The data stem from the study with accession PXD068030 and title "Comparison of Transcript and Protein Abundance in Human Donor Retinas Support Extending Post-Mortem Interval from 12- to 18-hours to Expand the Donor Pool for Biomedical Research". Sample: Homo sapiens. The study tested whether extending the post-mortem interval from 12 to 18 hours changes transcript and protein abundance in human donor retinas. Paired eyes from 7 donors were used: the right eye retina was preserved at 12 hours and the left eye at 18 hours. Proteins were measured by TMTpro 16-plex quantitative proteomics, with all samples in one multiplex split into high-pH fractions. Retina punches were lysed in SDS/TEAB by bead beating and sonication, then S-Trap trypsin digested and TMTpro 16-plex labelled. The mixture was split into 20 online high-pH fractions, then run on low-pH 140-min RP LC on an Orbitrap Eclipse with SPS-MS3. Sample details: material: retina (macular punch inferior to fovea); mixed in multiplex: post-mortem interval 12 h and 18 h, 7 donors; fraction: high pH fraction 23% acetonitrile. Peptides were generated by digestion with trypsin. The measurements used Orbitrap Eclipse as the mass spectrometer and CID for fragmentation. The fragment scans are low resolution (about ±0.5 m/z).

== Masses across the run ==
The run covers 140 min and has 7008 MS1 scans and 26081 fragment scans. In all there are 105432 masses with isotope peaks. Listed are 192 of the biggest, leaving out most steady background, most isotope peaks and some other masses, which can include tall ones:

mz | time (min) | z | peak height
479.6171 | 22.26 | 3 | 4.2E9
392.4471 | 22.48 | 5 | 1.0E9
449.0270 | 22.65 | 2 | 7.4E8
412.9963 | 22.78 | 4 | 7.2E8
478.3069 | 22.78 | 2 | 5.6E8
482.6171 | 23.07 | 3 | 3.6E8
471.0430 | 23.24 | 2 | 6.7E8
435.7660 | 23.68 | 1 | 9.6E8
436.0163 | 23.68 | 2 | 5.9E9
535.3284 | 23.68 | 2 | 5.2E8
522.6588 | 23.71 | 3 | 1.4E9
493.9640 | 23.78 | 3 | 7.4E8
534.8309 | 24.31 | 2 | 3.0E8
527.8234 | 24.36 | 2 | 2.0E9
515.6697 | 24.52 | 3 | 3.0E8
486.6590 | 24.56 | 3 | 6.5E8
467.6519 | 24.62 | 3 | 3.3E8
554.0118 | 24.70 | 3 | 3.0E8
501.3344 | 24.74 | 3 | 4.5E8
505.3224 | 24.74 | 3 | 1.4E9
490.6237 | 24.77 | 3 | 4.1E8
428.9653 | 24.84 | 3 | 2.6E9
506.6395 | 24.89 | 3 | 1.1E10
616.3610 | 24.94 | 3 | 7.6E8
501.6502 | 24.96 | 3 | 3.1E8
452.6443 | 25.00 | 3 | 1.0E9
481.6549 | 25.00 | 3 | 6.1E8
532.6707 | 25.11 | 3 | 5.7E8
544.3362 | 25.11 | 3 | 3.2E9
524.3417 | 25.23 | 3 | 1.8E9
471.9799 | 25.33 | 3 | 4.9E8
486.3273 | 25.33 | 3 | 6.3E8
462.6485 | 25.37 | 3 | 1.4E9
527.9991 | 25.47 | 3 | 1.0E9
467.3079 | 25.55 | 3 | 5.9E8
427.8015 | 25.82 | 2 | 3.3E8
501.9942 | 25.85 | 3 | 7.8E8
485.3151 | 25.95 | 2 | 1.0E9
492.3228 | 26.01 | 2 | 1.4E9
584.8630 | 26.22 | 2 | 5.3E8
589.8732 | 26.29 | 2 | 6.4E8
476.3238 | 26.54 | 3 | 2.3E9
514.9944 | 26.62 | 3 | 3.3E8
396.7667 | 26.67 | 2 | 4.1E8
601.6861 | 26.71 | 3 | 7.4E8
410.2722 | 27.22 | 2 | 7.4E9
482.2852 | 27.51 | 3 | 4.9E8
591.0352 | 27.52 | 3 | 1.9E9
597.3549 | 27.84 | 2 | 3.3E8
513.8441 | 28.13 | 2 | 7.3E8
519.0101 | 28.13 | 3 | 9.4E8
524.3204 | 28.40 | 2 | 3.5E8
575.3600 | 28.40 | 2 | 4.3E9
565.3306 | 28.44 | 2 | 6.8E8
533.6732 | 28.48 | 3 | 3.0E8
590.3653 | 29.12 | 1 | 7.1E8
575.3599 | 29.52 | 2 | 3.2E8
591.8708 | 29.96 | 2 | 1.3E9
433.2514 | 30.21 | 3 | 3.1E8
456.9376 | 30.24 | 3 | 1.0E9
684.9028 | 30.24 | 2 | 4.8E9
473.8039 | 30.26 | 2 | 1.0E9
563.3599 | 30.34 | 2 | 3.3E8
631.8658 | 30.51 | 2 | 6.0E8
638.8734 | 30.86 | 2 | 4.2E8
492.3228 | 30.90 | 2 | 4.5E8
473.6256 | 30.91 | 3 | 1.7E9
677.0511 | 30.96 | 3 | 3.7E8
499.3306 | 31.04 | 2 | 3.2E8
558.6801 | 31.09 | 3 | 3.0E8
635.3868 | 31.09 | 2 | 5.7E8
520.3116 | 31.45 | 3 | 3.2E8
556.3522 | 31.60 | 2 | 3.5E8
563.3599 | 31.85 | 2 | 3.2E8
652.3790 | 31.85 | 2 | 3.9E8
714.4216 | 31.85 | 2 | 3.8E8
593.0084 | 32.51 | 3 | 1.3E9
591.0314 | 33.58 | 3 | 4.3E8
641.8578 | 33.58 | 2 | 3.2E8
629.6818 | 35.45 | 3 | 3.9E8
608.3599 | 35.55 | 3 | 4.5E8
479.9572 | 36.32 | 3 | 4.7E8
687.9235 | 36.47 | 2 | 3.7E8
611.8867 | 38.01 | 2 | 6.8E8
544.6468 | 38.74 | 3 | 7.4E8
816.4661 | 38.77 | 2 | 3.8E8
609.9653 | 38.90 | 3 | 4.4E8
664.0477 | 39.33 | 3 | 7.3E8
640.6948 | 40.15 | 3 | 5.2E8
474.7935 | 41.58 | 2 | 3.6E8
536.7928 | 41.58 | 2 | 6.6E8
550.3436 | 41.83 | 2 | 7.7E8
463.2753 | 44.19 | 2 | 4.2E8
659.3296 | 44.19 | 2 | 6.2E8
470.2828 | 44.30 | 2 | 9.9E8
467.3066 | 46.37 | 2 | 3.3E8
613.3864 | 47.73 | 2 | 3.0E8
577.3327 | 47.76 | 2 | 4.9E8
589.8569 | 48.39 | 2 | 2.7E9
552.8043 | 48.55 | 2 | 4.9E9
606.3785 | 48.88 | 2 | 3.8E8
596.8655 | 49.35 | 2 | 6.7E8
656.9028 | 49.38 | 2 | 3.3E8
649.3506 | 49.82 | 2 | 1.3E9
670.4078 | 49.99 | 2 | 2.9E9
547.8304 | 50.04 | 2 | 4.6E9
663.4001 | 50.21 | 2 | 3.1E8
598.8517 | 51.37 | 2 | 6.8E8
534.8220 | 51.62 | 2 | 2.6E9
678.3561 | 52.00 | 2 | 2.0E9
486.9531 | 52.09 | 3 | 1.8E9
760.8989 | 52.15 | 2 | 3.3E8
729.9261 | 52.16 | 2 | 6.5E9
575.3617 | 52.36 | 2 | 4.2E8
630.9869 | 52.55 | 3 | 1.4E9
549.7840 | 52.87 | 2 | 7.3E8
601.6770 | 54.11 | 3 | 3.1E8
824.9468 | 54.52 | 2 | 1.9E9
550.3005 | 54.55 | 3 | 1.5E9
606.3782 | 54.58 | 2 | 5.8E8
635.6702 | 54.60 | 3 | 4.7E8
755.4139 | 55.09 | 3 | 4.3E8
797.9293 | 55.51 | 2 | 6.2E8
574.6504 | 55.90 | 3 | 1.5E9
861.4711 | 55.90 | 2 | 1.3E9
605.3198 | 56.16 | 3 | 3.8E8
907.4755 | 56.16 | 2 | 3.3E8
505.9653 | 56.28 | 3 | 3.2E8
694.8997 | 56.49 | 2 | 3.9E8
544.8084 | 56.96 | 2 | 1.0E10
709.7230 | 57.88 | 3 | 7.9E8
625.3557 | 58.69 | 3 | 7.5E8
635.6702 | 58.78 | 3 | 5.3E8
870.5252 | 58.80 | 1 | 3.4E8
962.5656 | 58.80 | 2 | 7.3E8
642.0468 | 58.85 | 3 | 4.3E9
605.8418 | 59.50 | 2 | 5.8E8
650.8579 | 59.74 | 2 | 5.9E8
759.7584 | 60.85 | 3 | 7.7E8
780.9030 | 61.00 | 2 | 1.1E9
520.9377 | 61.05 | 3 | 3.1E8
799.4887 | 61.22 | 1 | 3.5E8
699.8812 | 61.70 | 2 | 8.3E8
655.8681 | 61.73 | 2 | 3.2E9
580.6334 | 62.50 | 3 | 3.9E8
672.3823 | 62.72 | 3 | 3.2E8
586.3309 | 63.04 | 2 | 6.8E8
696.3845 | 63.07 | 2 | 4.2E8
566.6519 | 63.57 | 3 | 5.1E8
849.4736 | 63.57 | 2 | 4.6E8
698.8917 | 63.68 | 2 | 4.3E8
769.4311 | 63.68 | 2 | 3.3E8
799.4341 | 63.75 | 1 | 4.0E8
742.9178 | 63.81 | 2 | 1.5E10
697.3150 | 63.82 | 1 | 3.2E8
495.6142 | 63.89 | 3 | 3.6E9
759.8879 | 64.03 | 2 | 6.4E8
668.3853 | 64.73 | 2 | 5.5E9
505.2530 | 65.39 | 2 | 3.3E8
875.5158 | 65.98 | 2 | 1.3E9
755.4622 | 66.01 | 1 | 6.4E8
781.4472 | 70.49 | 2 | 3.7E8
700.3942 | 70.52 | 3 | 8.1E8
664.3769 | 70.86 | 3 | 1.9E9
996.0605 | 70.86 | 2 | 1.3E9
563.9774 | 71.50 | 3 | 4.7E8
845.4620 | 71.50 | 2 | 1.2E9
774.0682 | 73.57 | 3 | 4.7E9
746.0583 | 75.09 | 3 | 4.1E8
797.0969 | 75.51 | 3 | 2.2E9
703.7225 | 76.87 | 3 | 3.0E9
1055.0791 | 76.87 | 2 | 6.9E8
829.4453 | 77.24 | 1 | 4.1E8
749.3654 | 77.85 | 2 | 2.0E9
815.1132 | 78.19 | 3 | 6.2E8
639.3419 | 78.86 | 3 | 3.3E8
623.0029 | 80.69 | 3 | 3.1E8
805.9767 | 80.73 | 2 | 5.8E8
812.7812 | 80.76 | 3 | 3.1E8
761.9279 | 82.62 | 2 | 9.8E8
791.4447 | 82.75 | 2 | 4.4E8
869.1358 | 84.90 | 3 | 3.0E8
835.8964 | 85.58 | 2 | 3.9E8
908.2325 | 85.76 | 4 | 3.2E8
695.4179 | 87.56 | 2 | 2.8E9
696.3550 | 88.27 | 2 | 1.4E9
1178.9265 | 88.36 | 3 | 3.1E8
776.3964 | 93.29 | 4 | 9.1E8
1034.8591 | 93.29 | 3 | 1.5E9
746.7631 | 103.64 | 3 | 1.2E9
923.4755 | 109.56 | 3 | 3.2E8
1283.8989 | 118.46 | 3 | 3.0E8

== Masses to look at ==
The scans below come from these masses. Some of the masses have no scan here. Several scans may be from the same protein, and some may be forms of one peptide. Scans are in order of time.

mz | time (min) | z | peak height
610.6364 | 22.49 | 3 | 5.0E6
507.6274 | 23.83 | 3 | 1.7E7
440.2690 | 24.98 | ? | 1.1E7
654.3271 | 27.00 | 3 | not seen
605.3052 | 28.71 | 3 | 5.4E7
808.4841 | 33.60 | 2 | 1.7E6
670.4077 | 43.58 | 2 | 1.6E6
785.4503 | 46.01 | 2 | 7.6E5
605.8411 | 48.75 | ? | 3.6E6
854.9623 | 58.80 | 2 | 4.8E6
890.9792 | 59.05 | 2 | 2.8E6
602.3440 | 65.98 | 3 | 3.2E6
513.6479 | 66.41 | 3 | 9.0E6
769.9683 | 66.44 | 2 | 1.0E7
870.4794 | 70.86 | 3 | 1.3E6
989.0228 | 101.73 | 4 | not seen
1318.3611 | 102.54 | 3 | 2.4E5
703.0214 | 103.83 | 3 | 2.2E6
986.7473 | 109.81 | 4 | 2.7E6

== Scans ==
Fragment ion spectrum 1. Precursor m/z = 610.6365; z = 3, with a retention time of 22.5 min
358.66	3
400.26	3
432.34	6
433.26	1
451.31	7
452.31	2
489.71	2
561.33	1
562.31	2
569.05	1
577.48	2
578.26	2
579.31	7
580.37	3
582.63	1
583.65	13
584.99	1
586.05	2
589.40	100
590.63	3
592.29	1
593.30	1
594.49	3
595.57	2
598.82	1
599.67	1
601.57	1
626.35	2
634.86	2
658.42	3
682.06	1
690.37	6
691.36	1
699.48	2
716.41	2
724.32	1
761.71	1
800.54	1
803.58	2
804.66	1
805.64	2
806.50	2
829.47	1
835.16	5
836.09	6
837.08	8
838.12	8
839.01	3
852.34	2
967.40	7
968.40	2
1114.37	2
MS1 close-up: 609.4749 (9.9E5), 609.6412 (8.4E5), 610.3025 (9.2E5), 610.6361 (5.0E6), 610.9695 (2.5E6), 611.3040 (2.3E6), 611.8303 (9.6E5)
Match: (tmtpro)-QC(cam)MQDM(ox)HQK(tmtpro) (confidence 99%)
Matched peaks:
y1	451.31
y2	579.31
y3++	358.66
y4++	432.34
b5	967.40
y2-NH3	562.31
y1 isotope	452.31
y2 isotope	580.37
b5 isotope	968.40

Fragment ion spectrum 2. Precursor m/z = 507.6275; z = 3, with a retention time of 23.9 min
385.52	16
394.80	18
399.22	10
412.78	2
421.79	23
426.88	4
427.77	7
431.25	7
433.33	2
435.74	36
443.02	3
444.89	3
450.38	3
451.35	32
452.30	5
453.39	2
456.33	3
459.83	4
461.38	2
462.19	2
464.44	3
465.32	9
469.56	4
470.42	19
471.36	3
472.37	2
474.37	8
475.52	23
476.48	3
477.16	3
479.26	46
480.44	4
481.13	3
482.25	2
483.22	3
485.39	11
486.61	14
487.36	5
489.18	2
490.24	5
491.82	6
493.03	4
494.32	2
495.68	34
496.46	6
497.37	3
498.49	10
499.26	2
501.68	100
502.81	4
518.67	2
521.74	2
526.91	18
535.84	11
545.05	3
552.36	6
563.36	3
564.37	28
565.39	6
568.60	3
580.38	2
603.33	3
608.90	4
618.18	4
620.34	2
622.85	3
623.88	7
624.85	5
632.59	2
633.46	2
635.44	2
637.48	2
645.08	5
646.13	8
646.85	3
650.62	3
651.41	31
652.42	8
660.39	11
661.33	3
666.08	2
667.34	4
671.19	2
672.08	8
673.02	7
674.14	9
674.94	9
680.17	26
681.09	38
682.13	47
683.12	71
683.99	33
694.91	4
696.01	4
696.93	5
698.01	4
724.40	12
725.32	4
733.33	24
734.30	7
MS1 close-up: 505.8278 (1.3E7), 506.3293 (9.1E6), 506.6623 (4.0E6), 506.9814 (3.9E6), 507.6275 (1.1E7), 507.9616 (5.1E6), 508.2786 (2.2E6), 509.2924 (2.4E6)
Match: (tmtpro)-QQGDHSLK(tmtpro) (confidence 99%)
Matched peaks:
y1	451.35
y2	564.37
y3	651.41
y4++	394.80
b4	733.33
b5++	435.74
b6++	479.26
b6-H2O++	470.42
b7-H2O++	526.91
b7++ or y7-H2O++	535.84
parent-H2O+++	501.68
y2 isotope	565.39
y3 isotope	652.42
b4 isotope	734.30

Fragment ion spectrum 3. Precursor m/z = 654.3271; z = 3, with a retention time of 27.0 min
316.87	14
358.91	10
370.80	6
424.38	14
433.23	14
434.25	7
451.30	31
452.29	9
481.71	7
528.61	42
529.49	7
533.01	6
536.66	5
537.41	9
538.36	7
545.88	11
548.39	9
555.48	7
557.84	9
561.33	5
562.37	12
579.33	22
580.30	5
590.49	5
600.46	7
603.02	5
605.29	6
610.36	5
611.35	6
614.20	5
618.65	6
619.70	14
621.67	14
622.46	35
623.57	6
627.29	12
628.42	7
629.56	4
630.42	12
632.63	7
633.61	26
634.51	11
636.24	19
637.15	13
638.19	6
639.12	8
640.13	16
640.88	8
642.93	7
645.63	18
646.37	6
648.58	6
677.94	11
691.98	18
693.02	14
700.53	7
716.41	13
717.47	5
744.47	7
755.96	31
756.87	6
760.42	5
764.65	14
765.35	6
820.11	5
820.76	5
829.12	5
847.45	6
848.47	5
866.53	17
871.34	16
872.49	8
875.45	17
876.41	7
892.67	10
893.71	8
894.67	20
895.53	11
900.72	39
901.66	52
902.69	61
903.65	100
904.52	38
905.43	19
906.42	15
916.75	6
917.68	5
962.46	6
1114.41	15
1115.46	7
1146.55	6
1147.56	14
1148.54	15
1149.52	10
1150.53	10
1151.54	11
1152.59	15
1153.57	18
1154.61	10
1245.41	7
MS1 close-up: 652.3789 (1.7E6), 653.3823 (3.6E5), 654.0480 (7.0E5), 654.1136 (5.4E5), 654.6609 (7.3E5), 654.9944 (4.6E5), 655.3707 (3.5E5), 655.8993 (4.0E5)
Relative to scan 1, the neutral mass is about 131.07 Da heavier. The peaks in common include scan 1's y1 and y2. Shifted by that mass, divided by the ion's charge: that scan's y3++ to 424.38 (y4++ here).
Match: (tmtpro)-RQC(triox)MQDMHQK(tmtpro) (confidence 85%) / none of these (confidence 15%)
Matched peaks:
y1	451.30
y2	579.33
y3	716.41
y4	847.45
y4++	424.38
y5	962.46
y5++	481.71
y6++	545.88
y7++	611.35
b4	871.34
b6	1114.41
b6++	557.84
b7	1245.41
b8++	691.98
b9++	755.96
y2-NH3	562.37
a1 or y1-H2O	433.23
y1 isotope	452.29
y2 isotope	580.30
y3 isotope	717.47
b4 isotope	872.49
b6 isotope	1115.46

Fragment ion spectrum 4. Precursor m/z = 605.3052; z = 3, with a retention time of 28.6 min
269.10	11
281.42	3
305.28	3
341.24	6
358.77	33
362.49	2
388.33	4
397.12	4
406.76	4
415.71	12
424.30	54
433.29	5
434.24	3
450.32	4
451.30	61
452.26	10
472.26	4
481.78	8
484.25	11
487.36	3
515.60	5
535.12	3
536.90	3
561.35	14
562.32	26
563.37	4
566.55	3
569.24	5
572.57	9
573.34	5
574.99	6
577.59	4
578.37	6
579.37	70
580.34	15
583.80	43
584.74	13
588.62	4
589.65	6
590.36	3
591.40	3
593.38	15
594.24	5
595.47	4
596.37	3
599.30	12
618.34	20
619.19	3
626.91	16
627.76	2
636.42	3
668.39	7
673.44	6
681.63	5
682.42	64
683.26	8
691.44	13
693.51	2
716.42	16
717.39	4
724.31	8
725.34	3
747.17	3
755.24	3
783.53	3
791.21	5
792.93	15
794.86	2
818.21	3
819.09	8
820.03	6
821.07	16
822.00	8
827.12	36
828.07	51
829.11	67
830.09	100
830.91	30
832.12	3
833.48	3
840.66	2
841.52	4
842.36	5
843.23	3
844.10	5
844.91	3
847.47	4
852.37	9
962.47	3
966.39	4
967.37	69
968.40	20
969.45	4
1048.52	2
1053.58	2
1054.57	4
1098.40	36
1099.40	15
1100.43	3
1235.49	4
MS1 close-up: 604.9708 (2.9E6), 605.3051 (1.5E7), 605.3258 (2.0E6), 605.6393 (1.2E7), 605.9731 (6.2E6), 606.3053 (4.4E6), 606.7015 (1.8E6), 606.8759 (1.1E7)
Compared with scan 1, this peptide measures about 15.99 Da lighter. Recurring here: that scan's b5, y1, y2 and y3++. Moved by the same mass, divided by the ion's charge: that scan's y4++ to 424.30.
Match: (tmtpro)-QC(cam)MQDMHQK(tmtpro) (confidence 99%)
Matched peaks:
y1	451.30
y2	579.37
y3	716.42
y3++	358.77
y4	847.47
y4++	424.30
y5	962.47
y5++	481.78
y8++	691.44
b2	593.38
b3	724.31
b4	852.37
b5	967.37
b5++	484.25
b6	1098.40
b7	1235.49
b7++	618.34
b8++	682.42
y2-H2O	561.35
y2-NH3	562.32
parent-H2O+++	599.30
y1 isotope	452.26
y2-NH3 isotope	563.37
y2 isotope	580.34
b2 isotope	594.24
y3 isotope	717.39
b3 isotope	725.34
b5 isotope	968.40
b6 isotope	1099.40

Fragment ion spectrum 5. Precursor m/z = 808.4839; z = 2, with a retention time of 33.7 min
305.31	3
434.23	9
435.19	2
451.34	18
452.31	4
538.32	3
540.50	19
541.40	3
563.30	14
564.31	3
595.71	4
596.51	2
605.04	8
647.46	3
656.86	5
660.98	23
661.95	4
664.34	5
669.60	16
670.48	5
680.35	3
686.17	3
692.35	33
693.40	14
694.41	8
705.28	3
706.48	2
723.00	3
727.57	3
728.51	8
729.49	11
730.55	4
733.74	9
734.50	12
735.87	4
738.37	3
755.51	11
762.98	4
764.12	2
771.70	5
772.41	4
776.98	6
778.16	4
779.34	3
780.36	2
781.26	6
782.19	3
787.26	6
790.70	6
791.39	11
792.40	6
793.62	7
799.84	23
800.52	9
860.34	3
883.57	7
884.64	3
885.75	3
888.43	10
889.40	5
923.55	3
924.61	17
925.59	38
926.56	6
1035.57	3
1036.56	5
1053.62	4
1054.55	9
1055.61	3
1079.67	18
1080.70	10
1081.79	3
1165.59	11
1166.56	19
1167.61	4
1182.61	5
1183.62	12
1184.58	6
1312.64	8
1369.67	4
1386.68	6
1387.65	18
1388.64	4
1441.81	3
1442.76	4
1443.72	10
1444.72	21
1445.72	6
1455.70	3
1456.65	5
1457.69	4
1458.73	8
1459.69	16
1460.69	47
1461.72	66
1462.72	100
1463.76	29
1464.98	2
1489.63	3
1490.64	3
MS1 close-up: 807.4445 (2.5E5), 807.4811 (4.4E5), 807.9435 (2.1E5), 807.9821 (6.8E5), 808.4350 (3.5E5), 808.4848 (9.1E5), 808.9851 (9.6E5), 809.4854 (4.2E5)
Match: (tmtpro)-FQTLELEK(tmtpro) (confidence 30%) / (tmtpro)-QFLETIEK(tmtpro) (confidence 15%) / none of these (confidence 55%)
The fragments do not clearly separate these candidates.
Matched peaks (top candidate):
y1	451.34
b5	923.55
b7	1165.59
y1-NH3	434.23
b3-NH3	664.34
b2-NH3 or y2-NH3	563.30
y1-NH3 isotope	435.19

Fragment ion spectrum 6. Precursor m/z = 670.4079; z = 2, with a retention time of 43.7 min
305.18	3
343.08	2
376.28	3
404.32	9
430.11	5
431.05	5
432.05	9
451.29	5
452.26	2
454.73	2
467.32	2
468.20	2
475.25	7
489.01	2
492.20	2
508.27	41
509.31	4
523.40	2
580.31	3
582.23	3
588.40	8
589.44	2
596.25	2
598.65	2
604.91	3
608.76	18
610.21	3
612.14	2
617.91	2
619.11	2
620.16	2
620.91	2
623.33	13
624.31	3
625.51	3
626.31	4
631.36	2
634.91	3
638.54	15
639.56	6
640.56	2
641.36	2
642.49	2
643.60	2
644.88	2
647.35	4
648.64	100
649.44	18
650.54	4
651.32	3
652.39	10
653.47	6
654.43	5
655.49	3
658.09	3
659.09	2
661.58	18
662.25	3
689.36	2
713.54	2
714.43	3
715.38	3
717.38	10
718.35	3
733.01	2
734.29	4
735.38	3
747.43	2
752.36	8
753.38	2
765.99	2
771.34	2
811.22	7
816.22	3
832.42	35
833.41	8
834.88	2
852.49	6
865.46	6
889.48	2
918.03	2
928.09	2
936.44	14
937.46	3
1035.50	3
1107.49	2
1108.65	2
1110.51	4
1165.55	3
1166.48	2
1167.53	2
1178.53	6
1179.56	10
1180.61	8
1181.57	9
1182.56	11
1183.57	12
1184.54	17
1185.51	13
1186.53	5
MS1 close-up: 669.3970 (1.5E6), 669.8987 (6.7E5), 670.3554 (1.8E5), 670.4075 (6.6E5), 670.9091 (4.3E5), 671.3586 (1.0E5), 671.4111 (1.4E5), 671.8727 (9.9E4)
Match: (tmtpro)-VALEDGK(tmtpro) (confidence 99%)
Matched peaks:
y1	451.29
y2	508.27
y3	623.33
y4	752.36
y5	865.46
y6	936.44
b1	404.32
b2	475.25
b3	588.40
b4	717.38
b5	832.42
b6	889.48
a1	376.28
parent-H2O++	661.58
y2 isotope	509.31
b3 isotope	589.44
y3 isotope	624.31
b4 isotope	718.35
y4 isotope	753.38
b5 isotope	833.41
y6 isotope	937.46

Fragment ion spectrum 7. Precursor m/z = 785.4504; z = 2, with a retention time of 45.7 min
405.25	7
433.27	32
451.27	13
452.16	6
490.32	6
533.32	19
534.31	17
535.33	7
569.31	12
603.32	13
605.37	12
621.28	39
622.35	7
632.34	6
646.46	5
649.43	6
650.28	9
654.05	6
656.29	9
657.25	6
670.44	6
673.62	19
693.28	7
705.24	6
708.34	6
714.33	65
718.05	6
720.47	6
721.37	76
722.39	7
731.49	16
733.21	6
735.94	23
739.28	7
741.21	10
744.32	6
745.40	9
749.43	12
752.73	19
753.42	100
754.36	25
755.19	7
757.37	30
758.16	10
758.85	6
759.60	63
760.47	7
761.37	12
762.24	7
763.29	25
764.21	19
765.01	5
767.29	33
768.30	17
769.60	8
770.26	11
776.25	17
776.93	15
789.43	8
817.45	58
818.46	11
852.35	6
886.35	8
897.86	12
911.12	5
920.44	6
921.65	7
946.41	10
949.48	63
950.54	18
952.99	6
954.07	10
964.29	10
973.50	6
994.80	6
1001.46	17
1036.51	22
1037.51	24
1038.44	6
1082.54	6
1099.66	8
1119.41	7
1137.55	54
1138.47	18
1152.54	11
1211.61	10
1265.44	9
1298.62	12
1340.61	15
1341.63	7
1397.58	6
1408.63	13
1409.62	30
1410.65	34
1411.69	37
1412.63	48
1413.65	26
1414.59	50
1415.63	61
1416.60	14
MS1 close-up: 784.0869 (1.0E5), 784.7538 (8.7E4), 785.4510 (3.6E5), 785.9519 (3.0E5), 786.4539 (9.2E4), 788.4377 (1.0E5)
Match: (tmtpro)-QTSPVPSPLSPR (confidence 99%)
Matched peaks:
y5	569.31
y6	656.29
y7	753.42
y8	852.35
y9	949.48
y10	1036.51
y11	1137.55
b1	433.27
b2	534.31
b3	621.28
b5	817.45
b7	1001.46
b9	1211.61
b10	1298.62
b3-H2O	603.32
a1	405.25
a5	789.43
a7	973.50
parent-H2O++	776.25
b2 isotope	535.33
b3 isotope	622.35
y7 isotope	754.36
b5 isotope	818.46
y9 isotope	950.54
y11 isotope	1138.47

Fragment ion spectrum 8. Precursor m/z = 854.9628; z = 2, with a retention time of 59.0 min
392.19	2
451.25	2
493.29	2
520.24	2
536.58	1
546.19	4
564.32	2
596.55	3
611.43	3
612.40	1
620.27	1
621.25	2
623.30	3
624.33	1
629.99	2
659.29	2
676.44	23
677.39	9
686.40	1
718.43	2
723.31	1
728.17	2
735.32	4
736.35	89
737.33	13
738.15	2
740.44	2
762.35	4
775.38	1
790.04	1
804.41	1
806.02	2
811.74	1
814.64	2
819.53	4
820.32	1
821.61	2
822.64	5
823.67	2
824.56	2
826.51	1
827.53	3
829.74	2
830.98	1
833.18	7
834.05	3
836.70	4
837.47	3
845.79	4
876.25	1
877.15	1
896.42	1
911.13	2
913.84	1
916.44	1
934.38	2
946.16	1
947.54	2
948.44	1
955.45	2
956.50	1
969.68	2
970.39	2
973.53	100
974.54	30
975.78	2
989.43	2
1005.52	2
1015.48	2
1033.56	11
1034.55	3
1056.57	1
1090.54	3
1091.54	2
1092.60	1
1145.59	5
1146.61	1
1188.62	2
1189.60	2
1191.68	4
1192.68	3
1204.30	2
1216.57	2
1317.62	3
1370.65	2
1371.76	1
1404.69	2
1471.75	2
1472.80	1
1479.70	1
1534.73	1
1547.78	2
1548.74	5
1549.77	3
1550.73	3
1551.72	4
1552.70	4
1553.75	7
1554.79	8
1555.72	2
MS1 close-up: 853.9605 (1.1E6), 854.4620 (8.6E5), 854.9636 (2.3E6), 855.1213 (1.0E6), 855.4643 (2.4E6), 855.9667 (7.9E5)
Match: (tmtpro)-STAGDPTVPGSLFR (confidence 99%)
Matched peaks:
y6	676.44
y9	973.53
y11	1145.59
y13	1317.62
b1	392.19
b2	493.29
b3	564.32
b5	736.35
b8	1033.56
b5-H2O	718.43
a8	1005.52
y6 isotope	677.39
b5 isotope	737.33
y9 isotope	974.54
b8 isotope	1034.55
y11 isotope	1146.61

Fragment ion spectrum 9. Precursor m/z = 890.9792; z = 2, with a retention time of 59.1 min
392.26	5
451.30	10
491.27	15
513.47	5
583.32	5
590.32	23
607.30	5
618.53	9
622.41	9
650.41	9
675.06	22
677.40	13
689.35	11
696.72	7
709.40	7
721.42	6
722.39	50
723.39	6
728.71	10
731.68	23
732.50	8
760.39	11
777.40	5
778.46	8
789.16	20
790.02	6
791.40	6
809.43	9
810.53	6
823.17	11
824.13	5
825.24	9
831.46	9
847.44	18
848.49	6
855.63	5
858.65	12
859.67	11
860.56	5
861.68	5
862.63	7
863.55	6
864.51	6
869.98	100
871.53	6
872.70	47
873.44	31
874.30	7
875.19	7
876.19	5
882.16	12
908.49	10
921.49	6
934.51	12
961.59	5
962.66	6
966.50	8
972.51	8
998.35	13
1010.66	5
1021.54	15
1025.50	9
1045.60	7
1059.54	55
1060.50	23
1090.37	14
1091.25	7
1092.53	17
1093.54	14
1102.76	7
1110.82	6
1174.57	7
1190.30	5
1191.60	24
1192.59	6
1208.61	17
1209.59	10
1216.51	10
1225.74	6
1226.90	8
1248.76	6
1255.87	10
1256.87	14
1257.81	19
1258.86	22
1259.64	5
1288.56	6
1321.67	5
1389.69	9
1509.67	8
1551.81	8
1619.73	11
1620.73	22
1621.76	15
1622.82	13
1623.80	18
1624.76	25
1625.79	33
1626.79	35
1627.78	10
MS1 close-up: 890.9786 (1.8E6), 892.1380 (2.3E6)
Match: (tmtpro)-STNDSVLAVGFNPR (confidence 99%)
Matched peaks:
y6	689.35
y7	760.39
y8	873.44
y9	972.51
y10	1059.54
y12	1288.56
y13	1389.69
b1	392.26
b3	607.30
b4	722.39
b5	809.43
b6	908.49
b7	1021.54
b8	1092.53
b9	1191.60
b10	1248.76
b12	1509.67
b5-H2O	791.40
b3-NH3 or y5	590.32
parent-H2O++	882.16
b4 isotope	723.39
y8 isotope	874.30
y10 isotope	1060.50
b8 isotope	1093.54
b9 isotope	1192.59

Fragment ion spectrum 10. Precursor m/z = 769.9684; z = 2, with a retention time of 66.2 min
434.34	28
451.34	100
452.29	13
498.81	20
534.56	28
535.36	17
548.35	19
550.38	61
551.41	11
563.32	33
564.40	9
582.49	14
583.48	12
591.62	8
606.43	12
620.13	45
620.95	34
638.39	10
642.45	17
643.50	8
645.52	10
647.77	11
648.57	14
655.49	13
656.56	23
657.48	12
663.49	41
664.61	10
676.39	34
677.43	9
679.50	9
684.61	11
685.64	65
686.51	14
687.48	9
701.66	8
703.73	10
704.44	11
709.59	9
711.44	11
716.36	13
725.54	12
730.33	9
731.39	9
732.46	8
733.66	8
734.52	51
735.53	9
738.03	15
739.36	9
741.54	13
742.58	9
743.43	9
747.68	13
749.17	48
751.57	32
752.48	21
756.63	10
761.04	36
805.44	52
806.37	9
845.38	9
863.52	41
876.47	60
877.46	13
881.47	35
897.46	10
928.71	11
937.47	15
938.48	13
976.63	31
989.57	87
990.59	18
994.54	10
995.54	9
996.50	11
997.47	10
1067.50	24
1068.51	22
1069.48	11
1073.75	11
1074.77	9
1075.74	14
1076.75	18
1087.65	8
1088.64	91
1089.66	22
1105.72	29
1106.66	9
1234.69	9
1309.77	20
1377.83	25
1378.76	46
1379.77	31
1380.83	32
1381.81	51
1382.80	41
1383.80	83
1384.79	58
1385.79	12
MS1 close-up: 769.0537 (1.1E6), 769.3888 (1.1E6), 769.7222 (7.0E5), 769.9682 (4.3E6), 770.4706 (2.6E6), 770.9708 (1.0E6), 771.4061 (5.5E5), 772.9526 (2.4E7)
Match: (tmtpro)-EELEALVK(tmtpro) (confidence 99%)
Matched peaks:
y1	451.34
y2	550.38
y3	663.49
y4	734.52
y5	863.52
y6	976.63
y7	1105.72
b2	563.32
b3	676.39
b4	805.44
b5	876.47
b6	989.57
b7	1088.64
y3-H2O	645.52
y7-H2O	1087.65
b1 or y1-NH3	434.34
parent-H2O++	761.04
y1 isotope	452.29
y2 isotope	551.41
b2 isotope	564.40
y3 isotope	664.61
b3 isotope	677.43
y4 isotope	735.53
b4 isotope	806.37
b5 isotope	877.46
b6 isotope	990.59
b7 isotope	1089.66
y7 isotope	1106.66

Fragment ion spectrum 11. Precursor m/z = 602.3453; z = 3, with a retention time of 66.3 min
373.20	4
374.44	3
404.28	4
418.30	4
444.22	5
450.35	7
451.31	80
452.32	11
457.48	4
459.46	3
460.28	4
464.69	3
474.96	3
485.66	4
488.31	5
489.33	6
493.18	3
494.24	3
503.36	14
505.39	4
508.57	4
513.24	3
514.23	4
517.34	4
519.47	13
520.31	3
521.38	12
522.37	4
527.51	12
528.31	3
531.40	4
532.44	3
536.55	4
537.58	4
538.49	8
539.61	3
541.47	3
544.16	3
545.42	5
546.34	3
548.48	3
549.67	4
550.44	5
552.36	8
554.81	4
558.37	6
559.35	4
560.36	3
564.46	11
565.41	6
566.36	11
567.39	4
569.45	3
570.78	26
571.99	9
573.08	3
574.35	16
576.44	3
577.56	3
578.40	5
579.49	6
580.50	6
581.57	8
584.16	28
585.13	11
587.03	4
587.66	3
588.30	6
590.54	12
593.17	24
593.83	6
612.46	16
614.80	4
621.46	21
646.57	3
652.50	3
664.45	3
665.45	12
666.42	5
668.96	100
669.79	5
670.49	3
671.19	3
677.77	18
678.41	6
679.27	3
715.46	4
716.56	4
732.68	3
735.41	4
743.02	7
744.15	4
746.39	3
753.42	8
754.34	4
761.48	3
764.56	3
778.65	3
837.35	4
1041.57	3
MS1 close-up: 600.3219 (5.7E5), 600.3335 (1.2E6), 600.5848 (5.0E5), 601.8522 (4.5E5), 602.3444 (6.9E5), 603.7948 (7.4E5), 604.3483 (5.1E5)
Match: (tmtpro)-EDSEYLVTLK(tmtpro) (confidence 98%)
Matched peaks:
y1	451.31
y2	564.46
y3	665.45
y4	764.56
b6	1041.57
b7++	570.78
b8++	621.46
b8-H2O++	612.46
b9-H2O++	668.96
b9++ or y9-H2O++	677.77
y1 isotope	452.32
y3 isotope	666.42

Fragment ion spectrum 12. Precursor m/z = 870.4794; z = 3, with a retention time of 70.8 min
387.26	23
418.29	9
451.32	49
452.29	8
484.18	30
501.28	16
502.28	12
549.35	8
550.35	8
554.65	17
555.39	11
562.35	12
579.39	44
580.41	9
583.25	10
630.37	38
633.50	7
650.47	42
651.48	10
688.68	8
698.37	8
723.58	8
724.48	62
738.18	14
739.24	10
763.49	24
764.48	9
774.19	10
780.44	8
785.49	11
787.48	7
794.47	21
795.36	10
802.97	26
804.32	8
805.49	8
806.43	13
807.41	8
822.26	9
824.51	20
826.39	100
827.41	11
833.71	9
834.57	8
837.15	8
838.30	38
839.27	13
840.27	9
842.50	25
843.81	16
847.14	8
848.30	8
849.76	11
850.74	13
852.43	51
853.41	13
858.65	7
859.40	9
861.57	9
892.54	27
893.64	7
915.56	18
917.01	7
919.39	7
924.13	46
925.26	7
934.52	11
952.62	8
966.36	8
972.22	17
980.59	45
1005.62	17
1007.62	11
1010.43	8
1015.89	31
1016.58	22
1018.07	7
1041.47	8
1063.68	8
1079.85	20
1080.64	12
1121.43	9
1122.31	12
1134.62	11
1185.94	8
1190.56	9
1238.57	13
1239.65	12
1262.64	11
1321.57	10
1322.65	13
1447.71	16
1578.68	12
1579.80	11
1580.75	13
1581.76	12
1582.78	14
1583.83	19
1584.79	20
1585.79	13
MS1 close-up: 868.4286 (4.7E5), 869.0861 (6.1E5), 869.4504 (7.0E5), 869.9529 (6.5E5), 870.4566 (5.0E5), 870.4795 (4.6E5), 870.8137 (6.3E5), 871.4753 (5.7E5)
Match: (tmtpro)-MQELQEAQNAR(cit)IEIAQK(tmtpro) (confidence 85%) / none of these (confidence 15%)
Matched peaks:
y1	451.32
y2	579.39
y3	650.47
y4	763.49
y5	892.54
y6	1005.62
y11++	774.19
y12++	838.30
b4	806.43
b5	934.52
b6	1063.68
b7	1134.62
b8	1262.64
b10	1447.71
b10++	724.48
b11++	802.97
b12++	859.40
b13++	924.13
b14++	980.59
b15++	1015.89
y2-NH3	562.35
y1 isotope	452.29
y2 isotope	580.41
y3 isotope	651.48
y4 isotope	764.48
b4 isotope	807.41

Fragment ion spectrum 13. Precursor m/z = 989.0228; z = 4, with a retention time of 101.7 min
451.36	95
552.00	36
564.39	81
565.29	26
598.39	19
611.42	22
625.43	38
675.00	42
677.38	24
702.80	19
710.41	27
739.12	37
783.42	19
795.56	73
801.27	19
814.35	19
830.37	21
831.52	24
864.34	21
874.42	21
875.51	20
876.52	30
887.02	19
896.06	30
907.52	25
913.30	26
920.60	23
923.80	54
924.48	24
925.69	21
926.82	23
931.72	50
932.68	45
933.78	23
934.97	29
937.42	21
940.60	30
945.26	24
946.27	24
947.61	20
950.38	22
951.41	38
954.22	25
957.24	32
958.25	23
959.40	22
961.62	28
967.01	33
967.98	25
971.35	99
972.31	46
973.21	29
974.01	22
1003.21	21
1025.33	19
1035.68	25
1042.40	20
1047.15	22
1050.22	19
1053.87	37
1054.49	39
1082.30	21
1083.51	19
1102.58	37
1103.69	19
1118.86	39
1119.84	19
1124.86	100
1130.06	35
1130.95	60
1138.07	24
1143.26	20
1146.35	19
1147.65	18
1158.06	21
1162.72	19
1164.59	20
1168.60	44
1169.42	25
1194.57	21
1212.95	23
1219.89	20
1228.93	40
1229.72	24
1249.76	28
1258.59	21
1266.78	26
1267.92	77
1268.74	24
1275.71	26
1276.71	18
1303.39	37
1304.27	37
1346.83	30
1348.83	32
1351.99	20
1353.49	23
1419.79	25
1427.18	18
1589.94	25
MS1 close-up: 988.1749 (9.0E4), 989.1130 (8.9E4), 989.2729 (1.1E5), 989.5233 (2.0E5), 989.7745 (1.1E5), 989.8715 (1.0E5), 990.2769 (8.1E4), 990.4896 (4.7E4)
Match: (tmtpro)-LAGGN(deam)DVGIFVAGIQEGTSAEQEGLQEGDQILK(tmtpro) (confidence 85%) / none of these (confidence 15%)
Matched peaks:
y1	451.36
y2	564.39
y3	677.38
y5	920.60
y12++	831.52
y13++	896.06
y14++	931.72
y17++	1054.49
y18++	1118.86
y21++	1267.92
y22++	1303.39
b9	1102.58
b10	1249.76
b11	1348.83
b12	1419.79
b14	1589.94
b16++	923.80
b18++	1003.21
b20++	1082.30
y2 isotope	565.29
b9 isotope	1103.69

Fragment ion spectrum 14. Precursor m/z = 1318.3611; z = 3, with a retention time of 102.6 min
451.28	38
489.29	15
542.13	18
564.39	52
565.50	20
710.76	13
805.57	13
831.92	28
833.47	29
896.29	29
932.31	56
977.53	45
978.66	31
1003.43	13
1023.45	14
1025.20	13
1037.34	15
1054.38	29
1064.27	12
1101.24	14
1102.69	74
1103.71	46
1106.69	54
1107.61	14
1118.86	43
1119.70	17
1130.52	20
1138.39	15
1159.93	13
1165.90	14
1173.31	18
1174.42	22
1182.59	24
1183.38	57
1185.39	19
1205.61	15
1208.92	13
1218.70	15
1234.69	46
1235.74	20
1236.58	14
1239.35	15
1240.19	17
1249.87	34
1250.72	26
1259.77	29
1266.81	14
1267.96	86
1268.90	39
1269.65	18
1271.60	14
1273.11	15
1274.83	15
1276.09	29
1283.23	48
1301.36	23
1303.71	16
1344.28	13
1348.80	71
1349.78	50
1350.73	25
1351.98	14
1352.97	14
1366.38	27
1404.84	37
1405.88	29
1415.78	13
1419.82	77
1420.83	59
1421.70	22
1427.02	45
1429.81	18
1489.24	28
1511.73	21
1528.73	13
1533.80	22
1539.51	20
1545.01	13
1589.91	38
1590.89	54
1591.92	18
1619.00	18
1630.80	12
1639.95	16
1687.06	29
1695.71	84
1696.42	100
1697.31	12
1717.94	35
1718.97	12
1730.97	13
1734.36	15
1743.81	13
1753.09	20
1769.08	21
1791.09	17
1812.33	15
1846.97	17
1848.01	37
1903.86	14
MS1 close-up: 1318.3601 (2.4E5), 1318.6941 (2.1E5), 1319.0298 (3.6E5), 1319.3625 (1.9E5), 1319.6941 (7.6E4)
Same neutral mass as scan 13, at another charge. Recurring here: that scan's b11, b12, b14, y1, y2, y17++, y18++ and y21++.
Match: (tmtpro)-LAGGN(deam)DVGIFVAGIQEGTSAEQEGLQEGDQILK(tmtpro) (confidence 90%)
Matched peaks:
y1	451.28
y2	564.39
y4	805.57
y6	977.53
y7	1106.69
y8	1234.69
y10	1404.84
y11	1533.80
y13	1791.09
y17++	1054.38
y18++	1118.86
y19++	1182.59
y20++	1239.35
y21++	1267.96
b6	833.47
b9	1102.69
b11	1348.80
b12	1419.82
b14	1589.91
b15	1717.94
b16	1846.97
b27++	1489.24
b31++	1695.71
b2 or y6++	489.29
y2 isotope	565.50
y6 isotope	978.66
b9 isotope	1103.71
y7 isotope	1107.61
y8 isotope	1235.74
b11 isotope	1349.78
y10 isotope	1405.88
b12 isotope	1420.83
b15 isotope	1718.97

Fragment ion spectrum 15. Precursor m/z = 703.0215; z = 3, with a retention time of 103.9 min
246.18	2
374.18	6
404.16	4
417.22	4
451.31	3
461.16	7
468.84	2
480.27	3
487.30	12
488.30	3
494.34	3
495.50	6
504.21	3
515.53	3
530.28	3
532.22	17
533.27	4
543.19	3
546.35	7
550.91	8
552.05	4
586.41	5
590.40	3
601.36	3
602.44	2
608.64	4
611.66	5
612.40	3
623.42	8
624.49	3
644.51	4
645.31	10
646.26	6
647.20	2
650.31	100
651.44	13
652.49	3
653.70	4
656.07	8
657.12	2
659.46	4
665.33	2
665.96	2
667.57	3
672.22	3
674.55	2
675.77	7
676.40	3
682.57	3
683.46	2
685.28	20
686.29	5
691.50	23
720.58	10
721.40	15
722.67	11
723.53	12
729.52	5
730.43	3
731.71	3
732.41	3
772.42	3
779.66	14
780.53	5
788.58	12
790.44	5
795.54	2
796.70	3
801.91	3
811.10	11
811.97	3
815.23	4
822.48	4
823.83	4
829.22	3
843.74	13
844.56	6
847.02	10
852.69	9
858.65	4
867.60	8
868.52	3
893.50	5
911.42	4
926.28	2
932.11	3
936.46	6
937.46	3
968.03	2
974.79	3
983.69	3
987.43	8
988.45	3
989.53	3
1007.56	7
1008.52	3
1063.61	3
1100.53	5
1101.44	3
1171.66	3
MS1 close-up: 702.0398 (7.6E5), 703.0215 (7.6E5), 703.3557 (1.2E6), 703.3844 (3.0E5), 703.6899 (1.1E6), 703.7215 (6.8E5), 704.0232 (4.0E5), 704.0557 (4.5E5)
Match: (ac)-VDM(ox)GALDNLIANTAYLQAR (confidence 99%)
Matched peaks:
y2	246.18
y3	374.18
y4	487.30
y5	650.31
y6	721.40
y7	822.48
y8	936.46
y9	1007.56
y14++	788.58
y16++	852.69
b3	404.16
b4	461.16
b5	532.22
b6	645.31
b9	987.43
b10	1100.53
b11	1171.66
b15++	811.10
y14-H2O++	779.66
b14-H2O++	720.58
b13-H2O++ or b13-NH3++	685.28
y4 isotope	488.30
b5 isotope	533.27
y5 isotope	651.44
y8 isotope	937.46
b9 isotope	988.45
y9 isotope	1008.52
b10 isotope	1101.44

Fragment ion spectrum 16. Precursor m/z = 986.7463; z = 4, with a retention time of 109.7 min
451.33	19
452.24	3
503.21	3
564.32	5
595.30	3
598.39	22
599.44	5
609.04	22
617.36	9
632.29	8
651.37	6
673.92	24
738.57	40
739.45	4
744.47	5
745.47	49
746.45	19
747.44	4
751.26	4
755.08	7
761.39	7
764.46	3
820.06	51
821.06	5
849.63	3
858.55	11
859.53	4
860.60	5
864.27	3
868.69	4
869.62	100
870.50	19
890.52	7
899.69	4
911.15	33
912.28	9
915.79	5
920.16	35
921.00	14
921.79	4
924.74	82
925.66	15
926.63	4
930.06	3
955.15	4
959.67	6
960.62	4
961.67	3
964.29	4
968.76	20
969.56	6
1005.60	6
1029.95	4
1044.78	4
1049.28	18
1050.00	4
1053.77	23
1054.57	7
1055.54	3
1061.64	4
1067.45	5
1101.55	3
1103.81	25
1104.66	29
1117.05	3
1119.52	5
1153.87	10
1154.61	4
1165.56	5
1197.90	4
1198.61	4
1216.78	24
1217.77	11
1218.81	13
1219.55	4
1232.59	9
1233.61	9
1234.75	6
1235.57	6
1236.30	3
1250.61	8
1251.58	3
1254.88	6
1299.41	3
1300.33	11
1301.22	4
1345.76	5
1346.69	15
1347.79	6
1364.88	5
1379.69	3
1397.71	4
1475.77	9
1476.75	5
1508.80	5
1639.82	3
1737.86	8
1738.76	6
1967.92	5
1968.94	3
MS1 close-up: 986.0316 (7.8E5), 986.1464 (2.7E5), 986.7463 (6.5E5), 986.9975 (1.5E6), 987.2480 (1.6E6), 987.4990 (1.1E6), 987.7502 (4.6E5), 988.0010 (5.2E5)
Match: (tmtpro)-GSDSPAADVEIEYVTEEPEIYEPNFIFFK(tmtpro) (confidence 99%)
Matched peaks:
y1	451.33
y2	598.39
y3	745.47
y4	858.55
y7	1216.78
y7++	609.04
y8	1345.76
y9	1508.80
y12++	924.74
y14++	1053.77
y16++	1153.87
b3	564.32
b4	651.37
b7	890.52
b10	1233.61
b10++	617.36
b11	1346.69
b12	1475.77
b12++	738.57
b13++	820.06
b14	1737.86
b14++	869.62
b15++	920.16
b16	1967.92
b17++	1049.28
b20++	1218.81
b21++	1300.33
b15-H2O++	911.15
y1 isotope	452.24
y2 isotope	599.44
y3 isotope	746.45
y4 isotope	859.53
y7 isotope	1217.77
b10 isotope	1234.75
b11 isotope	1347.79
b12 isotope	1476.75
b14 isotope	1738.76
b16 isotope	1968.94

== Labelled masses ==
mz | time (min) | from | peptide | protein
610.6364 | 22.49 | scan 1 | (tmtpro)-QC(cam)MQDM(ox)HQK(tmtpro) | PDC
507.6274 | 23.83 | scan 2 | (tmtpro)-QQGDHSLK(tmtpro) | SF3B2
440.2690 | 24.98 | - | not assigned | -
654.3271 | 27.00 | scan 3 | (tmtpro)-RQC(triox)MQDMHQK(tmtpro) | PDC
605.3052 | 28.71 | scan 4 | (tmtpro)-QC(cam)MQDMHQK(tmtpro) | PDC
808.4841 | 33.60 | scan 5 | (tmtpro)-FQTLELEK(tmtpro) (only a guess) | -
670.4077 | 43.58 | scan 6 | (tmtpro)-VALEDGK(tmtpro) | DPYSL4
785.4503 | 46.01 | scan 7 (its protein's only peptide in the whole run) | (tmtpro)-QTSPVPSPLSPR | FMN1 (rests on one peptide)
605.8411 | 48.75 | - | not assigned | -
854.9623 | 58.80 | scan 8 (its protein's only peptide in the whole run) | (tmtpro)-STAGDPTVPGSLFR | COG1 (rests on one peptide)
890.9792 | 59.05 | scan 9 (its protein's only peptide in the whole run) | (tmtpro)-STNDSVLAVGFNPR | EML3 (rests on one peptide)
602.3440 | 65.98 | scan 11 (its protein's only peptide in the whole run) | (tmtpro)-EDSEYLVTLK(tmtpro) | MTCL1 (rests on one peptide)
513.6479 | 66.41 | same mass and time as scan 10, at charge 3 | (tmtpro)-EELEALVK(tmtpro) | DPYSL4
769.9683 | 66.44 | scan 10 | (tmtpro)-EELEALVK(tmtpro) | DPYSL4
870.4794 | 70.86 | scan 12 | (tmtpro)-MQELQEAQNAR(cit)IEIAQK(tmtpro) | TJP2
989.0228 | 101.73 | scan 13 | (tmtpro)-LAGGN(deam)DVGIFVAGIQEGTSAEQEGLQEGDQILK(tmtpro) | TJP2
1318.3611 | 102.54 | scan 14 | (tmtpro)-LAGGN(deam)DVGIFVAGIQEGTSAEQEGLQEGDQILK(tmtpro) | TJP2
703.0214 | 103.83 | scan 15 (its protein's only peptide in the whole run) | (ac)-VDM(ox)GALDNLIANTAYLQAR | GRK7 (rests on one peptide)
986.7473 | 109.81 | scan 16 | (tmtpro)-GSDSPAADVEIEYVTEEPEIYEPNFIFFK(tmtpro) | SF3B2

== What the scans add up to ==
- Scans 1, 3 and 4: 2 peptides of Phosducin (PDC, P20941). These scans cover residues 95-104 of its 246 residues.
- Scans 2 and 16: 2 peptides of Splicing factor 3B subunit 2 (SF3B2, Q13435). These scans cover residues 166-173 and 359-387 of its 895 residues.
- Scans 6 and 10: 2 peptides of Dihydropyrimidinase-related protein 4 (DPYSL4, O14531). These scans cover residues 150-157 and 452-458 of its 572 residues.
- Scans 12, 13 and 14: 2 peptides of Tight junction protein 2 (TJP2, Q9UDY2). These scans cover residues 525-557 and 1097-1113 of its 1190 residues.